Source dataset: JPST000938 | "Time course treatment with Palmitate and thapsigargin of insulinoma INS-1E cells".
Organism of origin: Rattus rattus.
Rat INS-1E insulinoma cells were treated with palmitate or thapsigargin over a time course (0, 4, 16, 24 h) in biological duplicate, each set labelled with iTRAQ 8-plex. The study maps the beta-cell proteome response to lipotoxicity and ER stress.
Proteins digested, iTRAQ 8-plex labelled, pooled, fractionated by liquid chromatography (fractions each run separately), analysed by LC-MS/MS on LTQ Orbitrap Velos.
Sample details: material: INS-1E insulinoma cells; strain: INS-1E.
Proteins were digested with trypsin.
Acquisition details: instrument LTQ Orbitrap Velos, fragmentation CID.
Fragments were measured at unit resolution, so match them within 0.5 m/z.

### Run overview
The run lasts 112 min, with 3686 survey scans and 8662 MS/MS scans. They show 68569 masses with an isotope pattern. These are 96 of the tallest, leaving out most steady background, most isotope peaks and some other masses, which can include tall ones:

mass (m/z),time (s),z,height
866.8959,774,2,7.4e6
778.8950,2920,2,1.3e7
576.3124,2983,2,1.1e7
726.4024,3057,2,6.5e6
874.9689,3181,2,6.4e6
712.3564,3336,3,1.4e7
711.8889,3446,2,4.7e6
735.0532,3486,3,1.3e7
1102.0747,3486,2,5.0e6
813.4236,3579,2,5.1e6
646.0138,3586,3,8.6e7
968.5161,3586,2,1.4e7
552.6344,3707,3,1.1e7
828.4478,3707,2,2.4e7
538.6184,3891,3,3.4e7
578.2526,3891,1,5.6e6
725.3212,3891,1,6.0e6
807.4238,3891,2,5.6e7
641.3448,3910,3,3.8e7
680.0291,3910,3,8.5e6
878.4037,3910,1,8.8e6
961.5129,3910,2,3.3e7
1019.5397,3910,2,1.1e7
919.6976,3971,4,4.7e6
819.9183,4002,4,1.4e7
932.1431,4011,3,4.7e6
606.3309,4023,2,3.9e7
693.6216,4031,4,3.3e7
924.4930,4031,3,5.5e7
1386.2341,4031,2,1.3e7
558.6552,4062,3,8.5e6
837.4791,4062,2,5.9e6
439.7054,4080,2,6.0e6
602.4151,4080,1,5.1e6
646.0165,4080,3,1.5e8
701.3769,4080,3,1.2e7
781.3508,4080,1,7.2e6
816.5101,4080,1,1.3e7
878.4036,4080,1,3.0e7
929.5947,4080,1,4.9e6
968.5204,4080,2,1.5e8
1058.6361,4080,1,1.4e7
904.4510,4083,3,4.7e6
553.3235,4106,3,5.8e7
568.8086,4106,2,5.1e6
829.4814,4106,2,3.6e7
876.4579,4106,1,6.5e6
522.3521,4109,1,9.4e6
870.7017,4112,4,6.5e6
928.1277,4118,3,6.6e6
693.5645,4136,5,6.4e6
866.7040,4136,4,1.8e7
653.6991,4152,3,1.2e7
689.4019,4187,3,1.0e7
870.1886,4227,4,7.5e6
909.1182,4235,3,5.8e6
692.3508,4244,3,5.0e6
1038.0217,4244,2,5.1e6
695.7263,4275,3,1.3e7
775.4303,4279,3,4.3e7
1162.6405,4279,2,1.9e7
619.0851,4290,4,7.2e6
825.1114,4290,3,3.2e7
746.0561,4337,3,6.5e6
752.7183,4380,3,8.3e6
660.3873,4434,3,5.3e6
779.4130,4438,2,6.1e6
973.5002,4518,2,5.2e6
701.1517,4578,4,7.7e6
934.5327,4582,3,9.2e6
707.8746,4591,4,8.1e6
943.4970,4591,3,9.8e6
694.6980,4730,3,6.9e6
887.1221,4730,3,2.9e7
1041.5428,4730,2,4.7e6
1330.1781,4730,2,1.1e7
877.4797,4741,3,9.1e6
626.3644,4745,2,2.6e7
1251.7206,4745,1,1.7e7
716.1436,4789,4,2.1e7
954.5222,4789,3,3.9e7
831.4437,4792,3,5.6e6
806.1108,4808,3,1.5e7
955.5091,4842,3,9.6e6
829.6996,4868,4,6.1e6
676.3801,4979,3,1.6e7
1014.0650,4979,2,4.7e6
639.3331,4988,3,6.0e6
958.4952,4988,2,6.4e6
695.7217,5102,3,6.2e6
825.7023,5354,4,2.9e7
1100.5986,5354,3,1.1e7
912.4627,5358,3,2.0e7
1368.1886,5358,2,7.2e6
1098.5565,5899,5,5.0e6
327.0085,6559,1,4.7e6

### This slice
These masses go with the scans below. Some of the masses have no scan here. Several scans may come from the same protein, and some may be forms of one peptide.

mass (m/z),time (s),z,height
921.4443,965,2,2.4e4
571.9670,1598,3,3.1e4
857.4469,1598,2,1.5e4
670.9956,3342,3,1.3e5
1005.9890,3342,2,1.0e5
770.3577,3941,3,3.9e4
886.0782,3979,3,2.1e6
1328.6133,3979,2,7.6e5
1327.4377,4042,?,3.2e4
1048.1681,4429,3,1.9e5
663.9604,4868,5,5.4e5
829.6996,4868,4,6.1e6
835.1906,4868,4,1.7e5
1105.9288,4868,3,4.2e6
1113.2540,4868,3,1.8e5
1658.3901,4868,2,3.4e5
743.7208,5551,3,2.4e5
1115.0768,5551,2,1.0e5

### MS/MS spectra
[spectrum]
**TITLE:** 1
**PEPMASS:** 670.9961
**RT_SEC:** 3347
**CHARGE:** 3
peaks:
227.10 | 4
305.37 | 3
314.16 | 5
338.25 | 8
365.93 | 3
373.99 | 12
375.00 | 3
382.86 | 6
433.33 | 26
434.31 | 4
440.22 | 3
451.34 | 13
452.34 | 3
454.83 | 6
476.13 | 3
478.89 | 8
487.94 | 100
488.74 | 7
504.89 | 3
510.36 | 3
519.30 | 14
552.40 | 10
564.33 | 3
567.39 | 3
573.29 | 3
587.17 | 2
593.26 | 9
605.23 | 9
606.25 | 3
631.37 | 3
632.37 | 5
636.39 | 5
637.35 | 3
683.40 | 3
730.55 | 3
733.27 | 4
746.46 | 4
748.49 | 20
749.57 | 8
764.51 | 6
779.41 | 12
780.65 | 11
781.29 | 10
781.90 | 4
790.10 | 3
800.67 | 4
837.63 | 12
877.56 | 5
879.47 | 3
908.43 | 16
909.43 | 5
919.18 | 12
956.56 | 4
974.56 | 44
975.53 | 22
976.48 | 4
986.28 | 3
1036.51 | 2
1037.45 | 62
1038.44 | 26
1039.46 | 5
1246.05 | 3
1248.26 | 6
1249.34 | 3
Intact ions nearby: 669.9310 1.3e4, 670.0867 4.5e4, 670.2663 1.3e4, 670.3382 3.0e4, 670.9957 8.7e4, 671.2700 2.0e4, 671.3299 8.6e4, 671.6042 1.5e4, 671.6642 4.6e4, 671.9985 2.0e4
Best candidate: (itraq8)-QC(cam)ADEEPESPLLYR
Confidence in the match: 99%
Protein: Ras association domain-containing protein 6 (Rassf6, Q4QR82, Rattus norvegicus)
Annotation:
338.25 → y2
433.33 → b1
451.34 → y3
452.34 → y3 isotope
478.89 → y8-H2O^2
487.94 → y8^2
519.30 → b6^2
552.40 → y9^2
564.33 → y4
593.26 → b2
632.37 → b8^2
636.39 → a3
730.55 → y6-H2O
748.49 → y6
749.57 → y6 isotope
779.41 → b4
790.10 → y13^2
837.63 → b12^2
877.56 → y7
908.43 → b5
909.43 → b5 isotope
919.18 → b13^2
956.56 → y8-H2O
974.56 → y8
975.53 → y8 isotope
1037.45 → b6
1038.44 → b6 isotope

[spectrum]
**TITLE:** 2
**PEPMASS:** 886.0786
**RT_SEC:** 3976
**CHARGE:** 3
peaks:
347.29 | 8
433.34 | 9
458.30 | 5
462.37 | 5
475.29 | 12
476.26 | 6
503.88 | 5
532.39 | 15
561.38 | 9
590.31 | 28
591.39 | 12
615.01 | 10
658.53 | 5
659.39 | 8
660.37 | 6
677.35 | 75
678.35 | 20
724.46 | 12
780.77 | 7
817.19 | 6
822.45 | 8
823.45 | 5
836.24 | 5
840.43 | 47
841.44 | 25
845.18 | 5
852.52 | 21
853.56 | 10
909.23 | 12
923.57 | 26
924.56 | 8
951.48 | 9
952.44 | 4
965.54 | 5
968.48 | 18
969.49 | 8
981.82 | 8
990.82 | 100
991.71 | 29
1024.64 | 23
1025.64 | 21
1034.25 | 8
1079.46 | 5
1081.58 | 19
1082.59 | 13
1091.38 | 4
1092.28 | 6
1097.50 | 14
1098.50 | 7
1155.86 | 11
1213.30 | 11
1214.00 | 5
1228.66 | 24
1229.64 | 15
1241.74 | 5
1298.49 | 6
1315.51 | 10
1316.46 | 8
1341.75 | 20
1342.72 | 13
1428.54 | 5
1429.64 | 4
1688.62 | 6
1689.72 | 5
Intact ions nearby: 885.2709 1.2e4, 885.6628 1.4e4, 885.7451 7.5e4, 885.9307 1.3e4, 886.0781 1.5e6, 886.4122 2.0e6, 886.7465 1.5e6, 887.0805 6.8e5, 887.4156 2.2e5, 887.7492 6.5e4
Best candidate: (itraq8)-QQYQATGFLW(diox)EQYSDQDGR
Confidence in the match: 90%
Protein: Mannosyl-oligosaccharide glucosidase (Mogs, O88941, Rattus norvegicus)
Annotation:
347.29 → y3
433.34 → b1
458.30 → y4-NH3
462.37 → b5^2
475.29 → y4
561.38 → b2
590.31 → y5
591.39 → y5 isotope
615.01 → b8^2
658.53 → y10^2
659.39 → y6-H2O
677.35 → y6
678.35 → y6 isotope
724.46 → b3
817.19 → y13^2
822.45 → y7-H2O
840.43 → y7
841.44 → y7 isotope
845.18 → b11^2
852.52 → b4
853.56 → b4 isotope
909.23 → b12^2
923.57 → b5
924.56 → b5 isotope
951.48 → y8-NH3
952.44 → y8-NH3 isotope
968.48 → y8
969.49 → y8 isotope
981.82 → b13-H2O^2
990.82 → b13^2
1024.64 → b6
1034.25 → b14^2
1079.46 → y9-H2O
1081.58 → b7
1082.59 → b7 isotope
1097.50 → y9
1098.50 → y9 isotope
1155.86 → b16^2
1213.30 → b17^2
1228.66 → b8
1229.64 → b8 isotope
1241.74 → b18^2
1298.49 → y10-NH3
1315.51 → y10
1316.46 → y10 isotope
1341.75 → b9
1342.72 → b9 isotope
1428.54 → y11
1429.64 → y11 isotope

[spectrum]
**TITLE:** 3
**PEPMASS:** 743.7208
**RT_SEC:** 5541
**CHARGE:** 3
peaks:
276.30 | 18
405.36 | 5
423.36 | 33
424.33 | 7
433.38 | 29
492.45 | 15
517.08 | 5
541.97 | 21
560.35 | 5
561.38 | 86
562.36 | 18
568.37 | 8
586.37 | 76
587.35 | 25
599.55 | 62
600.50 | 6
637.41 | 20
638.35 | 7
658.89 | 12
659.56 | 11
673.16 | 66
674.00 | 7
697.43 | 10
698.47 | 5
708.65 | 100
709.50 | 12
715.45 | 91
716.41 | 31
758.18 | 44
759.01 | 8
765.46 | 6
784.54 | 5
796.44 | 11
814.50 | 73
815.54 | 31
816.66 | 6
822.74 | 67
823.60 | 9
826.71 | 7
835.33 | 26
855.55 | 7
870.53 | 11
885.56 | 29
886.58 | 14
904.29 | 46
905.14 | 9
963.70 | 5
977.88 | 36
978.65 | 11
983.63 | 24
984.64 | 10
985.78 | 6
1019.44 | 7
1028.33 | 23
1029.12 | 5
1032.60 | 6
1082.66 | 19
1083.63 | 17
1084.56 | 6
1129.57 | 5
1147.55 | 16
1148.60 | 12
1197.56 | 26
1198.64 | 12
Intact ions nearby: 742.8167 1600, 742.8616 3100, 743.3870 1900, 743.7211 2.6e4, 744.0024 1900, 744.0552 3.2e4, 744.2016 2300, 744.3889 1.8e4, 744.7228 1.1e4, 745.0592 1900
Best candidate: (itraq8)-QQPPDLVDFAVEYFTR
Confidence in the match: 99%
Protein: cAMP-dependent protein kinase type II-alpha regulatory subunit (Prkar2a, P12368, Rattus norvegicus)
Annotation:
276.30 → y2
423.36 → y3
424.33 → y3 isotope
433.38 → b1
517.08 → y8^2
541.97 → b7^2
561.38 → b2
562.36 → b2 isotope
568.37 → y4-H2O
586.37 → y4
587.35 → y4 isotope
599.55 → b8^2
673.16 → b9^2
697.43 → y5-H2O
708.65 → b10^2
715.45 → y5
716.41 → y5 isotope
758.18 → b11^2
796.44 → y6-H2O
814.50 → y6
815.54 → y6 isotope
822.74 → b12^2
835.33 → y14^2
870.53 → b5
885.56 → y7
886.58 → y7 isotope
904.29 → b13^2
977.88 → b14^2
983.63 → b6
984.64 → b6 isotope
1028.33 → b15^2
1032.60 → y8
1082.66 → b7
1129.57 → y9-H2O
1147.55 → y9
1148.60 → y9 isotope

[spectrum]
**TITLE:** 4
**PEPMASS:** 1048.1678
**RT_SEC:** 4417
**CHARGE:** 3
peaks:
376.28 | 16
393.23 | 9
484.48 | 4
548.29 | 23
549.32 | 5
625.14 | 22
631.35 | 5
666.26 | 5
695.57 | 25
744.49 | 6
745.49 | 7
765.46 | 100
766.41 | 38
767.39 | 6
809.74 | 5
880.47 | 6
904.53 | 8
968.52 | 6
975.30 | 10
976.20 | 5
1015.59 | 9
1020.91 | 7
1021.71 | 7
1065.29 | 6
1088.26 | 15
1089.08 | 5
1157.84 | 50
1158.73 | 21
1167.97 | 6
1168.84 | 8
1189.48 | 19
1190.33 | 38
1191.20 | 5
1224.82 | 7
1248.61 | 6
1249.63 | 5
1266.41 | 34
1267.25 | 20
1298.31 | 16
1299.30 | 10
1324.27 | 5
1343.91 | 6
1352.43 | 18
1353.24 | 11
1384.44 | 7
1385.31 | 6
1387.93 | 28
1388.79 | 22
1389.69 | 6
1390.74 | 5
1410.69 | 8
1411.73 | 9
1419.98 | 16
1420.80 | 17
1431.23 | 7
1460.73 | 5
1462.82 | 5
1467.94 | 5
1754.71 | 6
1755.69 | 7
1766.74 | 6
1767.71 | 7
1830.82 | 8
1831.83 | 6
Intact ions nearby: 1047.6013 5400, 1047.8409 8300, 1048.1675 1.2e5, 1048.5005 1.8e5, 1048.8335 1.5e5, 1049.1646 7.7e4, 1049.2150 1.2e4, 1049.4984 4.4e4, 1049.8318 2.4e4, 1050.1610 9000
Best candidate: (itraq8)-AGDM(ox)IC(cam)PEC(cam)GLVVGDRVIDVGSEW(diox)R
Confidence in the match: 85%
Protein: Transcription initiation factor IIB (Gtf2b, P62916, Rattus norvegicus)
Annotation:
376.28 → b1 or y2-NH3
393.23 → y2
548.29 → b3
549.32 → b3 isotope
625.14 → y10^2
666.26 → y5
695.57 → b4
765.46 → y6
766.41 → y6 isotope
880.47 → y7
968.52 → b6
975.30 → y17^2
1088.26 → y19^2
1189.48 → b19^2
1224.82 → y21^2
1248.61 → y10
1249.63 → y10 isotope
1298.31 → y22^2
1384.44 → y24^2
1411.73 → b10
1420.80 → y12

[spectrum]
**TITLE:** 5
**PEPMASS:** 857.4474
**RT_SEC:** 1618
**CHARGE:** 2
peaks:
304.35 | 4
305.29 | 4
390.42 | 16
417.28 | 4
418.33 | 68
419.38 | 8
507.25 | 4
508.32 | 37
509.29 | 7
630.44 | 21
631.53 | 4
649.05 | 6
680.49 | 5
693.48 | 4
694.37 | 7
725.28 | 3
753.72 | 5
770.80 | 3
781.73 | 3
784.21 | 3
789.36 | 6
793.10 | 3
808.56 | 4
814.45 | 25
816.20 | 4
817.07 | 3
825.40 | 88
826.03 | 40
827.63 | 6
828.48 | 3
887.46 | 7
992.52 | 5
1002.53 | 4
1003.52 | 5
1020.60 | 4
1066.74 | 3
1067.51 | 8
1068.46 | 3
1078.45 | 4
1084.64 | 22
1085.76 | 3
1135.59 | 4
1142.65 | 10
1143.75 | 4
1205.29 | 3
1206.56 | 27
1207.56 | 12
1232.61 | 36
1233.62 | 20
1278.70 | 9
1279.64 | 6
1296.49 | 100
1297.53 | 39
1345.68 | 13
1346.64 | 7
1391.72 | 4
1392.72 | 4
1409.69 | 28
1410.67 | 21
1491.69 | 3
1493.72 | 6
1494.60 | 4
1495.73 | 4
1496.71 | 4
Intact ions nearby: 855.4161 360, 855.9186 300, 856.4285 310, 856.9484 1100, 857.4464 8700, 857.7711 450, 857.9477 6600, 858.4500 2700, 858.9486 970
Best candidate: (itraq8)-LPDQEM(ox)GDGK(itraq8)
Confidence in the match: 99%
Protein: Brefeldin A-inhibited guanine nucleotide-exchange protein 2 (Arfgef2, Q7TSU1, Rattus norvegicus)
Annotation:
390.42 → a1
418.33 → b1
419.38 → b1 isotope
508.32 → y2
509.29 → y2 isotope
630.44 → b3
631.53 → b3 isotope
680.49 → y4
887.46 → b5
1067.51 → y7-NH3
1068.46 → y7-NH3 isotope
1084.64 → y7
1085.76 → y7 isotope
1206.56 → b8
1207.56 → b8 isotope
1278.70 → y9-H2O
1296.49 → y9
1297.53 → y9 isotope

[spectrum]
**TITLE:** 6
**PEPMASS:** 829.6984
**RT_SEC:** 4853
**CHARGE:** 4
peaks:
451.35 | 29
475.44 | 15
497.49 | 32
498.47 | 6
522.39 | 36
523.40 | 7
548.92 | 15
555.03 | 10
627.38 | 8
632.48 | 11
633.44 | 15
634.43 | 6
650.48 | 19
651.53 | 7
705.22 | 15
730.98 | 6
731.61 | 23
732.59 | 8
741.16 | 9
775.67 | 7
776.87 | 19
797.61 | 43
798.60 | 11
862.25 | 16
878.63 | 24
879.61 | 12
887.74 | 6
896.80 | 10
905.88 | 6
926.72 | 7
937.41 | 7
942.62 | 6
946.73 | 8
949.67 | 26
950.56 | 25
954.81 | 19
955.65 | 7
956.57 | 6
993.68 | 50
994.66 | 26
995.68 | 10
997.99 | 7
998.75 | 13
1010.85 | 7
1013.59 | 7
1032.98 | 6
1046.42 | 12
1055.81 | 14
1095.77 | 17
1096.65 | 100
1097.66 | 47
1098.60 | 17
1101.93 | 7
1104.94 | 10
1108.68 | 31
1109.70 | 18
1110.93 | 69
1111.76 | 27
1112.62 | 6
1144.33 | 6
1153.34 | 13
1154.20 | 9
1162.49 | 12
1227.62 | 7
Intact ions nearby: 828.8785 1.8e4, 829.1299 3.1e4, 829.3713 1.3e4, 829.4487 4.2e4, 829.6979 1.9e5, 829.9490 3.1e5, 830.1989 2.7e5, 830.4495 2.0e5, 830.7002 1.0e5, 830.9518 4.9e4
Best candidate: (itraq8)-VIDVFAM(ox)PQSGTGVSVEAVDPVFQAK(itraq8)
Confidence in the match: 99%
Protein: Proteasome (Prosome, macropain) 26S subunit, non-ATPase, 14 (Psmd14, A0A0G2JZJ1, Rattus norvegicus)
Annotation:
451.35 → y1
497.49 → y6^2
522.39 → y2
523.40 → y2 isotope
555.03 → y7^2
632.48 → b3
633.44 → y3-NH3
634.43 → y3-NH3 isotope
650.48 → y3
651.53 → y3 isotope
731.61 → b4
732.59 → b4 isotope
797.61 → y4
798.60 → y4 isotope
862.25 → b14^2
878.63 → b5
949.67 → b6
954.81 → y16^2
993.68 → y6
994.66 → y6 isotope
997.99 → y17^2
1095.77 → b19-H2O^2
1096.65 → b7
1097.66 → b7 isotope
1104.94 → b19^2
1108.68 → y7
1109.70 → y7 isotope
1110.93 → y19^2
1153.34 → b20-H2O^2
1162.49 → b20^2

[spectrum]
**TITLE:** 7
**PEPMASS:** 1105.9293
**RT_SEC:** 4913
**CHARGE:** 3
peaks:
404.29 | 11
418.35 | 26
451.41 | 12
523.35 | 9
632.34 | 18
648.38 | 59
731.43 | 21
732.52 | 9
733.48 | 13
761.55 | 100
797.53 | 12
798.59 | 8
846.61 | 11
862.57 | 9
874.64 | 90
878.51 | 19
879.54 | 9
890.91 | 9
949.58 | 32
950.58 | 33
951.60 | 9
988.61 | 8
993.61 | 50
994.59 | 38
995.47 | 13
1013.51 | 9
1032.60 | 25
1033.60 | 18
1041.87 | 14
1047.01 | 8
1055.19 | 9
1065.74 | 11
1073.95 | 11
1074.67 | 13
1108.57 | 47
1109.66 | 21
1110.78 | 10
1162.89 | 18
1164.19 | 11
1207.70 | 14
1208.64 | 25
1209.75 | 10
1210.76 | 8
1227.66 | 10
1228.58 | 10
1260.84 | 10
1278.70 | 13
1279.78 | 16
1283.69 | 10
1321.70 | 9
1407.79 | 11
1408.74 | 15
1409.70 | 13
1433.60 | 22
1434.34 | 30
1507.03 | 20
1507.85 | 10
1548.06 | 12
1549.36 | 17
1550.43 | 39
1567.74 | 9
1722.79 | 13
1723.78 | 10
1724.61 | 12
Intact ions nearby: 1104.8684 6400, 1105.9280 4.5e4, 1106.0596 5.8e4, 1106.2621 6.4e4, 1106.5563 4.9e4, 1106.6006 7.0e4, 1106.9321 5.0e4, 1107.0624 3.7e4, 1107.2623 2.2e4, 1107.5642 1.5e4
Same neutral mass as scan 6, in a different charge state. Shared peaks include that scan's b3, b4, b5, b6, y1, y4, y6 and y7.
Best candidate: (itraq8)-VIDVFAM(ox)PQSGTGVSVEAVDPVFQAK(itraq8)
Confidence in the match: 99%
Protein: Proteasome (Prosome, macropain) 26S subunit, non-ATPase, 14 (Psmd14, A0A0G2JZJ1, Rattus norvegicus)
Annotation:
404.29 → b1
451.41 → y1
632.34 → b3
731.43 → b4
732.52 → b4 isotope
797.53 → y4
878.51 → b5
949.58 → b6
993.61 → y6
994.59 → y6 isotope
1055.19 → b18^2
1108.57 → y7
1109.66 → y7 isotope
1207.70 → y8
1278.70 → y9
1321.70 → b9
1407.79 → y10
1408.74 → b10
1409.70 → b10 isotope
1722.79 → b14
1723.78 → b14 isotope

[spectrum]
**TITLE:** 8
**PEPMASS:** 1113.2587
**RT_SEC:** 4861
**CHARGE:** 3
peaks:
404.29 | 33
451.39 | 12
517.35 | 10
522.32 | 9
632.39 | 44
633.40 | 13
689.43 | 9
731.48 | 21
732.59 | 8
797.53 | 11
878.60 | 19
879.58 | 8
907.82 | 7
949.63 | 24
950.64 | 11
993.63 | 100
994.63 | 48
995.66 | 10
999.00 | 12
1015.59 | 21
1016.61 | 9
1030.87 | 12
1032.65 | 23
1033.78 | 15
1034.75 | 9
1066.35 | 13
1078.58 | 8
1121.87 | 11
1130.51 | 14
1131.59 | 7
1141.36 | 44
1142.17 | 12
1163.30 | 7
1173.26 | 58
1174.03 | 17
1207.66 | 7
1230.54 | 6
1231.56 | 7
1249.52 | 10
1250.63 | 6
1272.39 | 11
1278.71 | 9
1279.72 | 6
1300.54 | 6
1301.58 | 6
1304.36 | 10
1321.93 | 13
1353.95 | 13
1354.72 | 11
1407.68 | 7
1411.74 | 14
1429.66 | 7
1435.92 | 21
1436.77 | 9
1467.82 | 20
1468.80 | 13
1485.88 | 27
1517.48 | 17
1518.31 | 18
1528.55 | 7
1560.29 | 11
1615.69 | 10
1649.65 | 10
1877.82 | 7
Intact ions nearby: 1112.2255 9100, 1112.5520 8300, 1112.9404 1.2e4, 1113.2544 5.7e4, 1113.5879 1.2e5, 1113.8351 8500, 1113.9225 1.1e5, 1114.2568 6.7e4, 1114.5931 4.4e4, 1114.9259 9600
Relative to scan 7, this peptide measures about 21.99 Da heavier. Shared peaks include that scan's b1, b3, b4, b5, b6, y1, y4 and y6. Moved by the same mass: that scan's y7 to 1130.51, y10 to 1429.66.
Best candidate: (itraq8)-VIDVFAM(ox)PQSGTGVSVEAVDPVFQAK(itraq8) and a sodium ion in place of a proton (+21.982 Da), position not fixed by the fragments
Confidence in the match: 85%
Protein: Proteasome (Prosome, macropain) 26S subunit, non-ATPase, 14 (Psmd14, A0A0G2JZJ1, Rattus norvegicus)
Annotation:
404.29 → b1
451.39 → y1
517.35 → b2
522.32 → y2
632.39 → b3
731.48 → b4
732.59 → b4 isotope
797.53 → y4
878.60 → b5
949.63 → b6
950.64 → b6 isotope
993.63 → y6
994.63 → y6 isotope
1078.58 → b7-H2O
1121.87 → y19^2
1130.51 → y7
1131.59 → y7 isotope
1173.26 → b20^2
1230.54 → y21^2
1304.36 → y22^2
1353.95 → y23^2
1429.66 → y10
1467.82 → y25^2

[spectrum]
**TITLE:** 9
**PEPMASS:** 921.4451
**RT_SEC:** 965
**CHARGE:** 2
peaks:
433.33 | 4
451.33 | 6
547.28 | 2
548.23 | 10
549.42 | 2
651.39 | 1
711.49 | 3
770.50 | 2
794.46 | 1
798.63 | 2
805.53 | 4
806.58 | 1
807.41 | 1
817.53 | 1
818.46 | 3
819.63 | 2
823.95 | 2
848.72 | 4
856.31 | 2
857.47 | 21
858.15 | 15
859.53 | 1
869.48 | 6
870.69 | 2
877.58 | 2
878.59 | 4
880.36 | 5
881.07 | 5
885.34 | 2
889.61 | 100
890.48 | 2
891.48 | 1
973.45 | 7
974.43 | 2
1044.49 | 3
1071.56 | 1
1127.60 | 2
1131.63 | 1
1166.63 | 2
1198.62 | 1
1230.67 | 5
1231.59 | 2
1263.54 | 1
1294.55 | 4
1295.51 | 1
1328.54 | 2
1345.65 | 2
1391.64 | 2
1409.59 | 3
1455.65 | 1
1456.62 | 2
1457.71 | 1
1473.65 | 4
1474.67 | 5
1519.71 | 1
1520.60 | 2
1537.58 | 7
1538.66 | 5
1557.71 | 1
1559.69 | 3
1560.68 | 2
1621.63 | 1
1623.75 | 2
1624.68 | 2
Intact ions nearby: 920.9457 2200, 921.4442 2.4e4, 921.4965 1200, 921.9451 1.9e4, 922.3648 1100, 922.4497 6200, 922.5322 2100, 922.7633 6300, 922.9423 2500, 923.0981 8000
Best candidate: (itraq8)-QDYM(ox)DAM(ox)AEK(itraq8)
Confidence in the match: 99%
Protein: Prkr interacting protein 1 (IL11 inducible) (Prkrip1, A0A8I5ZUA4, Rattus norvegicus)
Annotation:
451.33 → y1
548.23 → b2
549.42 → b2 isotope
651.39 → y3
711.49 → b3
869.48 → y5
973.45 → b5
974.43 → b5 isotope
1044.49 → b6
1294.55 → y8
1295.51 → y8 isotope
1409.59 → y9

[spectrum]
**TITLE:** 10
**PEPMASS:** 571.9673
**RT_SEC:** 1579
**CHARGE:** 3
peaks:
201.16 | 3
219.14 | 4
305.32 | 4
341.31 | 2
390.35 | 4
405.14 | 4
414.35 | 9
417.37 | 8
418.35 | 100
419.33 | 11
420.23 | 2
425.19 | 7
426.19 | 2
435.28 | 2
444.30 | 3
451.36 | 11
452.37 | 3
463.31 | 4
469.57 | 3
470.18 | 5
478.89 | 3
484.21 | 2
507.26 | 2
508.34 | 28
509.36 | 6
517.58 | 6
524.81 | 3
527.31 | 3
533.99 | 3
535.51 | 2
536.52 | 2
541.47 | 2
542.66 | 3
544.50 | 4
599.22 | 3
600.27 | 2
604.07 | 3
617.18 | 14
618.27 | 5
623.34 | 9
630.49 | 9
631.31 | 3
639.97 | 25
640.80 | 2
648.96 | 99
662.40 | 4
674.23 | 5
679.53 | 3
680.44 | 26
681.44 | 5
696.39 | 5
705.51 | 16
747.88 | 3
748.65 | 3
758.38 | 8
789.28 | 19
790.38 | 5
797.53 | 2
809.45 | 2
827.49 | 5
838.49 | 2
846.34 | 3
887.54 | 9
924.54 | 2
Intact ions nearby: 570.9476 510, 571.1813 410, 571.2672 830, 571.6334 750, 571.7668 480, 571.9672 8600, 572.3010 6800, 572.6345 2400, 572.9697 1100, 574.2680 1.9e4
The same neutral mass as scan 5, at another charge. Recurring here: that scan's b1, b3, b5, y2 and y4.
Best candidate: (itraq8)-LPDQEM(ox)GDGK(itraq8)
Confidence in the match: 99%
Protein: Brefeldin A-inhibited guanine nucleotide-exchange protein 2 (Arfgef2, Q7TSU1, Rattus norvegicus)
Annotation:
390.35 → a1
414.35 → y5^2
418.35 → b1
419.33 → b1 isotope
444.30 → b5^2
451.36 → y1
452.37 → y1 isotope
478.89 → y6^2
508.34 → y2
509.36 → y2 isotope
623.34 → y3
630.49 → b3
631.31 → b3 isotope
639.97 → y9-H2O^2
648.96 → y9^2
662.40 → y4-H2O
680.44 → y4
681.44 → y4 isotope
758.38 → b4
827.49 → y5
887.54 → b5

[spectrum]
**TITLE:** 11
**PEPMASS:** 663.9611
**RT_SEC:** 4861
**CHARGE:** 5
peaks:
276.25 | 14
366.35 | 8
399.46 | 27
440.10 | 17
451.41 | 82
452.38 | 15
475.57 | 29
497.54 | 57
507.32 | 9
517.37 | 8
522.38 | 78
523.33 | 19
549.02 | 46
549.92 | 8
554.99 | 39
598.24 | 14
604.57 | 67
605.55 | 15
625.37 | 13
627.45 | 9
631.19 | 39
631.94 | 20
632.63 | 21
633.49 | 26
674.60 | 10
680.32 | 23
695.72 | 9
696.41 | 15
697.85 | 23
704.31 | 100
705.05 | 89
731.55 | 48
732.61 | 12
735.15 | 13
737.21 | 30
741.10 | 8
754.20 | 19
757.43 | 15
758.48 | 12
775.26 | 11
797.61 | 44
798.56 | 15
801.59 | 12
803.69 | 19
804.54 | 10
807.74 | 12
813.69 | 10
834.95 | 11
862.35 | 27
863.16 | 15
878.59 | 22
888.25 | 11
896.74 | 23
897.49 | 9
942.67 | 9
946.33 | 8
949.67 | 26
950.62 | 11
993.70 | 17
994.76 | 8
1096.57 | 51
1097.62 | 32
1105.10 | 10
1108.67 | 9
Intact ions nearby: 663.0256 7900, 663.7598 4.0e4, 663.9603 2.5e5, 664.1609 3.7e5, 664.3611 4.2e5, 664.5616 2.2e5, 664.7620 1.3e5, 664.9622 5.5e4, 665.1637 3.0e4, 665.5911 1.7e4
Same neutral mass as scan 7, in a different charge state. Recurring here: scan 7's b4, b5, b6, y1, y4, y6 and y7.
Best candidate: (itraq8)-VIDVFAM(ox)PQSGTGVSVEAVDPVFQAK(itraq8)
Confidence in the match: 99%
Protein: Proteasome (Prosome, macropain) 26S subunit, non-ATPase, 14 (Psmd14, A0A0G2JZJ1, Rattus norvegicus)
Annotation:
399.46 → y4^2
451.41 → y1
452.38 → y1 isotope
497.54 → y6^2
517.37 → b2
522.38 → y2
523.33 → y2 isotope
554.99 → y7^2
604.57 → a3 or y8^2
632.63 → b3 or y3-H2O
633.49 → y3-NH3
731.55 → b4
732.61 → b4 isotope
754.20 → y11^2
797.61 → y4
798.56 → y4 isotope
803.69 → b13-H2O^2
862.35 → b14^2
878.59 → b5
896.74 → y5 or b15-H2O^2
949.67 → b6
950.62 → b6 isotope
993.70 → y6
994.76 → y6 isotope
1096.57 → b7
1097.62 → b7 isotope
1108.67 → y7

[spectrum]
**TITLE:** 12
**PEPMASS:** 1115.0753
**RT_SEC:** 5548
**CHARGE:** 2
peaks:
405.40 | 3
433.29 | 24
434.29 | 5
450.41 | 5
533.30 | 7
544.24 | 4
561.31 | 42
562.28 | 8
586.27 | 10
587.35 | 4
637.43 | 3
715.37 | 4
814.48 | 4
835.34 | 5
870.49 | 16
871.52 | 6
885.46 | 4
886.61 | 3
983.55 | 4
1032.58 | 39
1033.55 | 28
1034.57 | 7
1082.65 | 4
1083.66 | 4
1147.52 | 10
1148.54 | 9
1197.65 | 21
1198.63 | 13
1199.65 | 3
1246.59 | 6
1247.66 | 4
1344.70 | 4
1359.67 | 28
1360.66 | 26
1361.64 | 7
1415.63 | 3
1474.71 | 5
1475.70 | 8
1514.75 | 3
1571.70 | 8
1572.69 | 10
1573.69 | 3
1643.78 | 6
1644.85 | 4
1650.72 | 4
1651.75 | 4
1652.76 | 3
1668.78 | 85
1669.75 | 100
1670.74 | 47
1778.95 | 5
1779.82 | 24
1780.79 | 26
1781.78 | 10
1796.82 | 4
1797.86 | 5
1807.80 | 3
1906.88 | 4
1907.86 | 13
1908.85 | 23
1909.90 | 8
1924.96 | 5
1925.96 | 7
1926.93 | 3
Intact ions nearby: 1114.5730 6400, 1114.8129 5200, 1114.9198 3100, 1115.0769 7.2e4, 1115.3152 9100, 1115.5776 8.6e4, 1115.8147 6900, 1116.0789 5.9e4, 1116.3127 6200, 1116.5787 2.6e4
Same neutral mass as scan 3, at another charge and at about the same time. Shared peaks include that scan's b6, b7, y4, y5, y6, y7, y8 and y9.
Best candidate: (itraq8)-QQPPDLVDFAVEYFTR
Confidence in the match: 99%
Protein: cAMP-dependent protein kinase type II-alpha regulatory subunit (Prkar2a, P12368, Rattus norvegicus)
Annotation:
433.29 → b1
434.29 → b1 isotope
533.30 → a2
544.24 → b2-NH3
561.31 → b2
562.28 → b2 isotope
586.27 → y4
587.35 → y4 isotope
715.37 → y5
814.48 → y6
870.49 → b5
871.52 → b5 isotope
885.46 → y7
886.61 → y7 isotope
983.55 → b6
1032.58 → y8
1033.55 → y8 isotope
1082.65 → b7
1083.66 → b7 isotope
1147.52 → y9
1148.54 → y9 isotope
1197.65 → b8
1198.63 → b8 isotope
1246.59 → y10
1247.66 → y10 isotope
1344.70 → b9
1359.67 → y11
1360.66 → y11 isotope
1415.63 → b10
1474.71 → y12
1514.75 → b11
1571.70 → y13
1572.69 → y13 isotope
1643.78 → b12
1644.85 → b12 isotope
1650.72 → y14-H2O
1651.75 → y14-NH3
1652.76 → y14-NH3 isotope
1668.78 → y14
1669.75 → y14 isotope
1779.82 → y15-NH3
1780.79 → y15-NH3 isotope
1796.82 → y15
1797.86 → y15 isotope
1925.96 → a14

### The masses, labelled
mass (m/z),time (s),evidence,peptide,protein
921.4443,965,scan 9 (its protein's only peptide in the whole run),(itraq8)-QDYM(ox)DAM(ox)AEK(itraq8),Prkrip1 (rests on one peptide)
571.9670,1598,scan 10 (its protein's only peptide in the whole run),(itraq8)-LPDQEM(ox)GDGK(itraq8),Arfgef2 (rests on one peptide)
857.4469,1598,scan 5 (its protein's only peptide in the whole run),(itraq8)-LPDQEM(ox)GDGK(itraq8),Arfgef2 (rests on one peptide)
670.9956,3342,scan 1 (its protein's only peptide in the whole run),(itraq8)-QC(cam)ADEEPESPLLYR,Rassf6 (rests on one peptide)
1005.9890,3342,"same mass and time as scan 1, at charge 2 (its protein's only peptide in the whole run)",(itraq8)-QC(cam)ADEEPESPLLYR,Rassf6 (rests on one peptide)
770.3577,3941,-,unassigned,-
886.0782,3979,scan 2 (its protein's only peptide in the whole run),(itraq8)-QQYQATGFLW(diox)EQYSDQDGR,Mogs (rests on one peptide)
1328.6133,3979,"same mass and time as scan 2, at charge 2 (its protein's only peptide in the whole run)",(itraq8)-QQYQATGFLW(diox)EQYSDQDGR,Mogs (rests on one peptide)
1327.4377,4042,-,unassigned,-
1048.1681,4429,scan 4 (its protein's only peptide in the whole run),(itraq8)-AGDM(ox)IC(cam)PEC(cam)GLVVGDRVIDVGSEW(diox)R,Gtf2b (rests on one peptide)
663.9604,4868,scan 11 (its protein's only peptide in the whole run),(itraq8)-VIDVFAM(ox)PQSGTGVSVEAVDPVFQAK(itraq8),Psmd14 (rests on one peptide)
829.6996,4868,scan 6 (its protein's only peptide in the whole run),(itraq8)-VIDVFAM(ox)PQSGTGVSVEAVDPVFQAK(itraq8),Psmd14 (rests on one peptide)
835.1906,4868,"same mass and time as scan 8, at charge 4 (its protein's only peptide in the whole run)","(itraq8)-VIDVFAM(ox)PQSGTGVSVEAVDPVFQAK(itraq8), carrying a sodium ion in place of a proton (+21.982 Da) at an undetermined site",Psmd14 (rests on one peptide)
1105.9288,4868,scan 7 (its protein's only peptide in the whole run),(itraq8)-VIDVFAM(ox)PQSGTGVSVEAVDPVFQAK(itraq8),Psmd14 (rests on one peptide)
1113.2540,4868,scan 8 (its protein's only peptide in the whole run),"(itraq8)-VIDVFAM(ox)PQSGTGVSVEAVDPVFQAK(itraq8) plus a sodium ion in place of a proton (+21.982 Da), site not determined",Psmd14 (rests on one peptide)
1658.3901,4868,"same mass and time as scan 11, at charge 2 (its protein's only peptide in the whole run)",(itraq8)-VIDVFAM(ox)PQSGTGVSVEAVDPVFQAK(itraq8),Psmd14 (rests on one peptide)
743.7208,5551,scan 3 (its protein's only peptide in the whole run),(itraq8)-QQPPDLVDFAVEYFTR,Prkar2a (rests on one peptide)
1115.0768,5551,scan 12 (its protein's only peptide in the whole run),(itraq8)-QQPPDLVDFAVEYFTR,Prkar2a (rests on one peptide)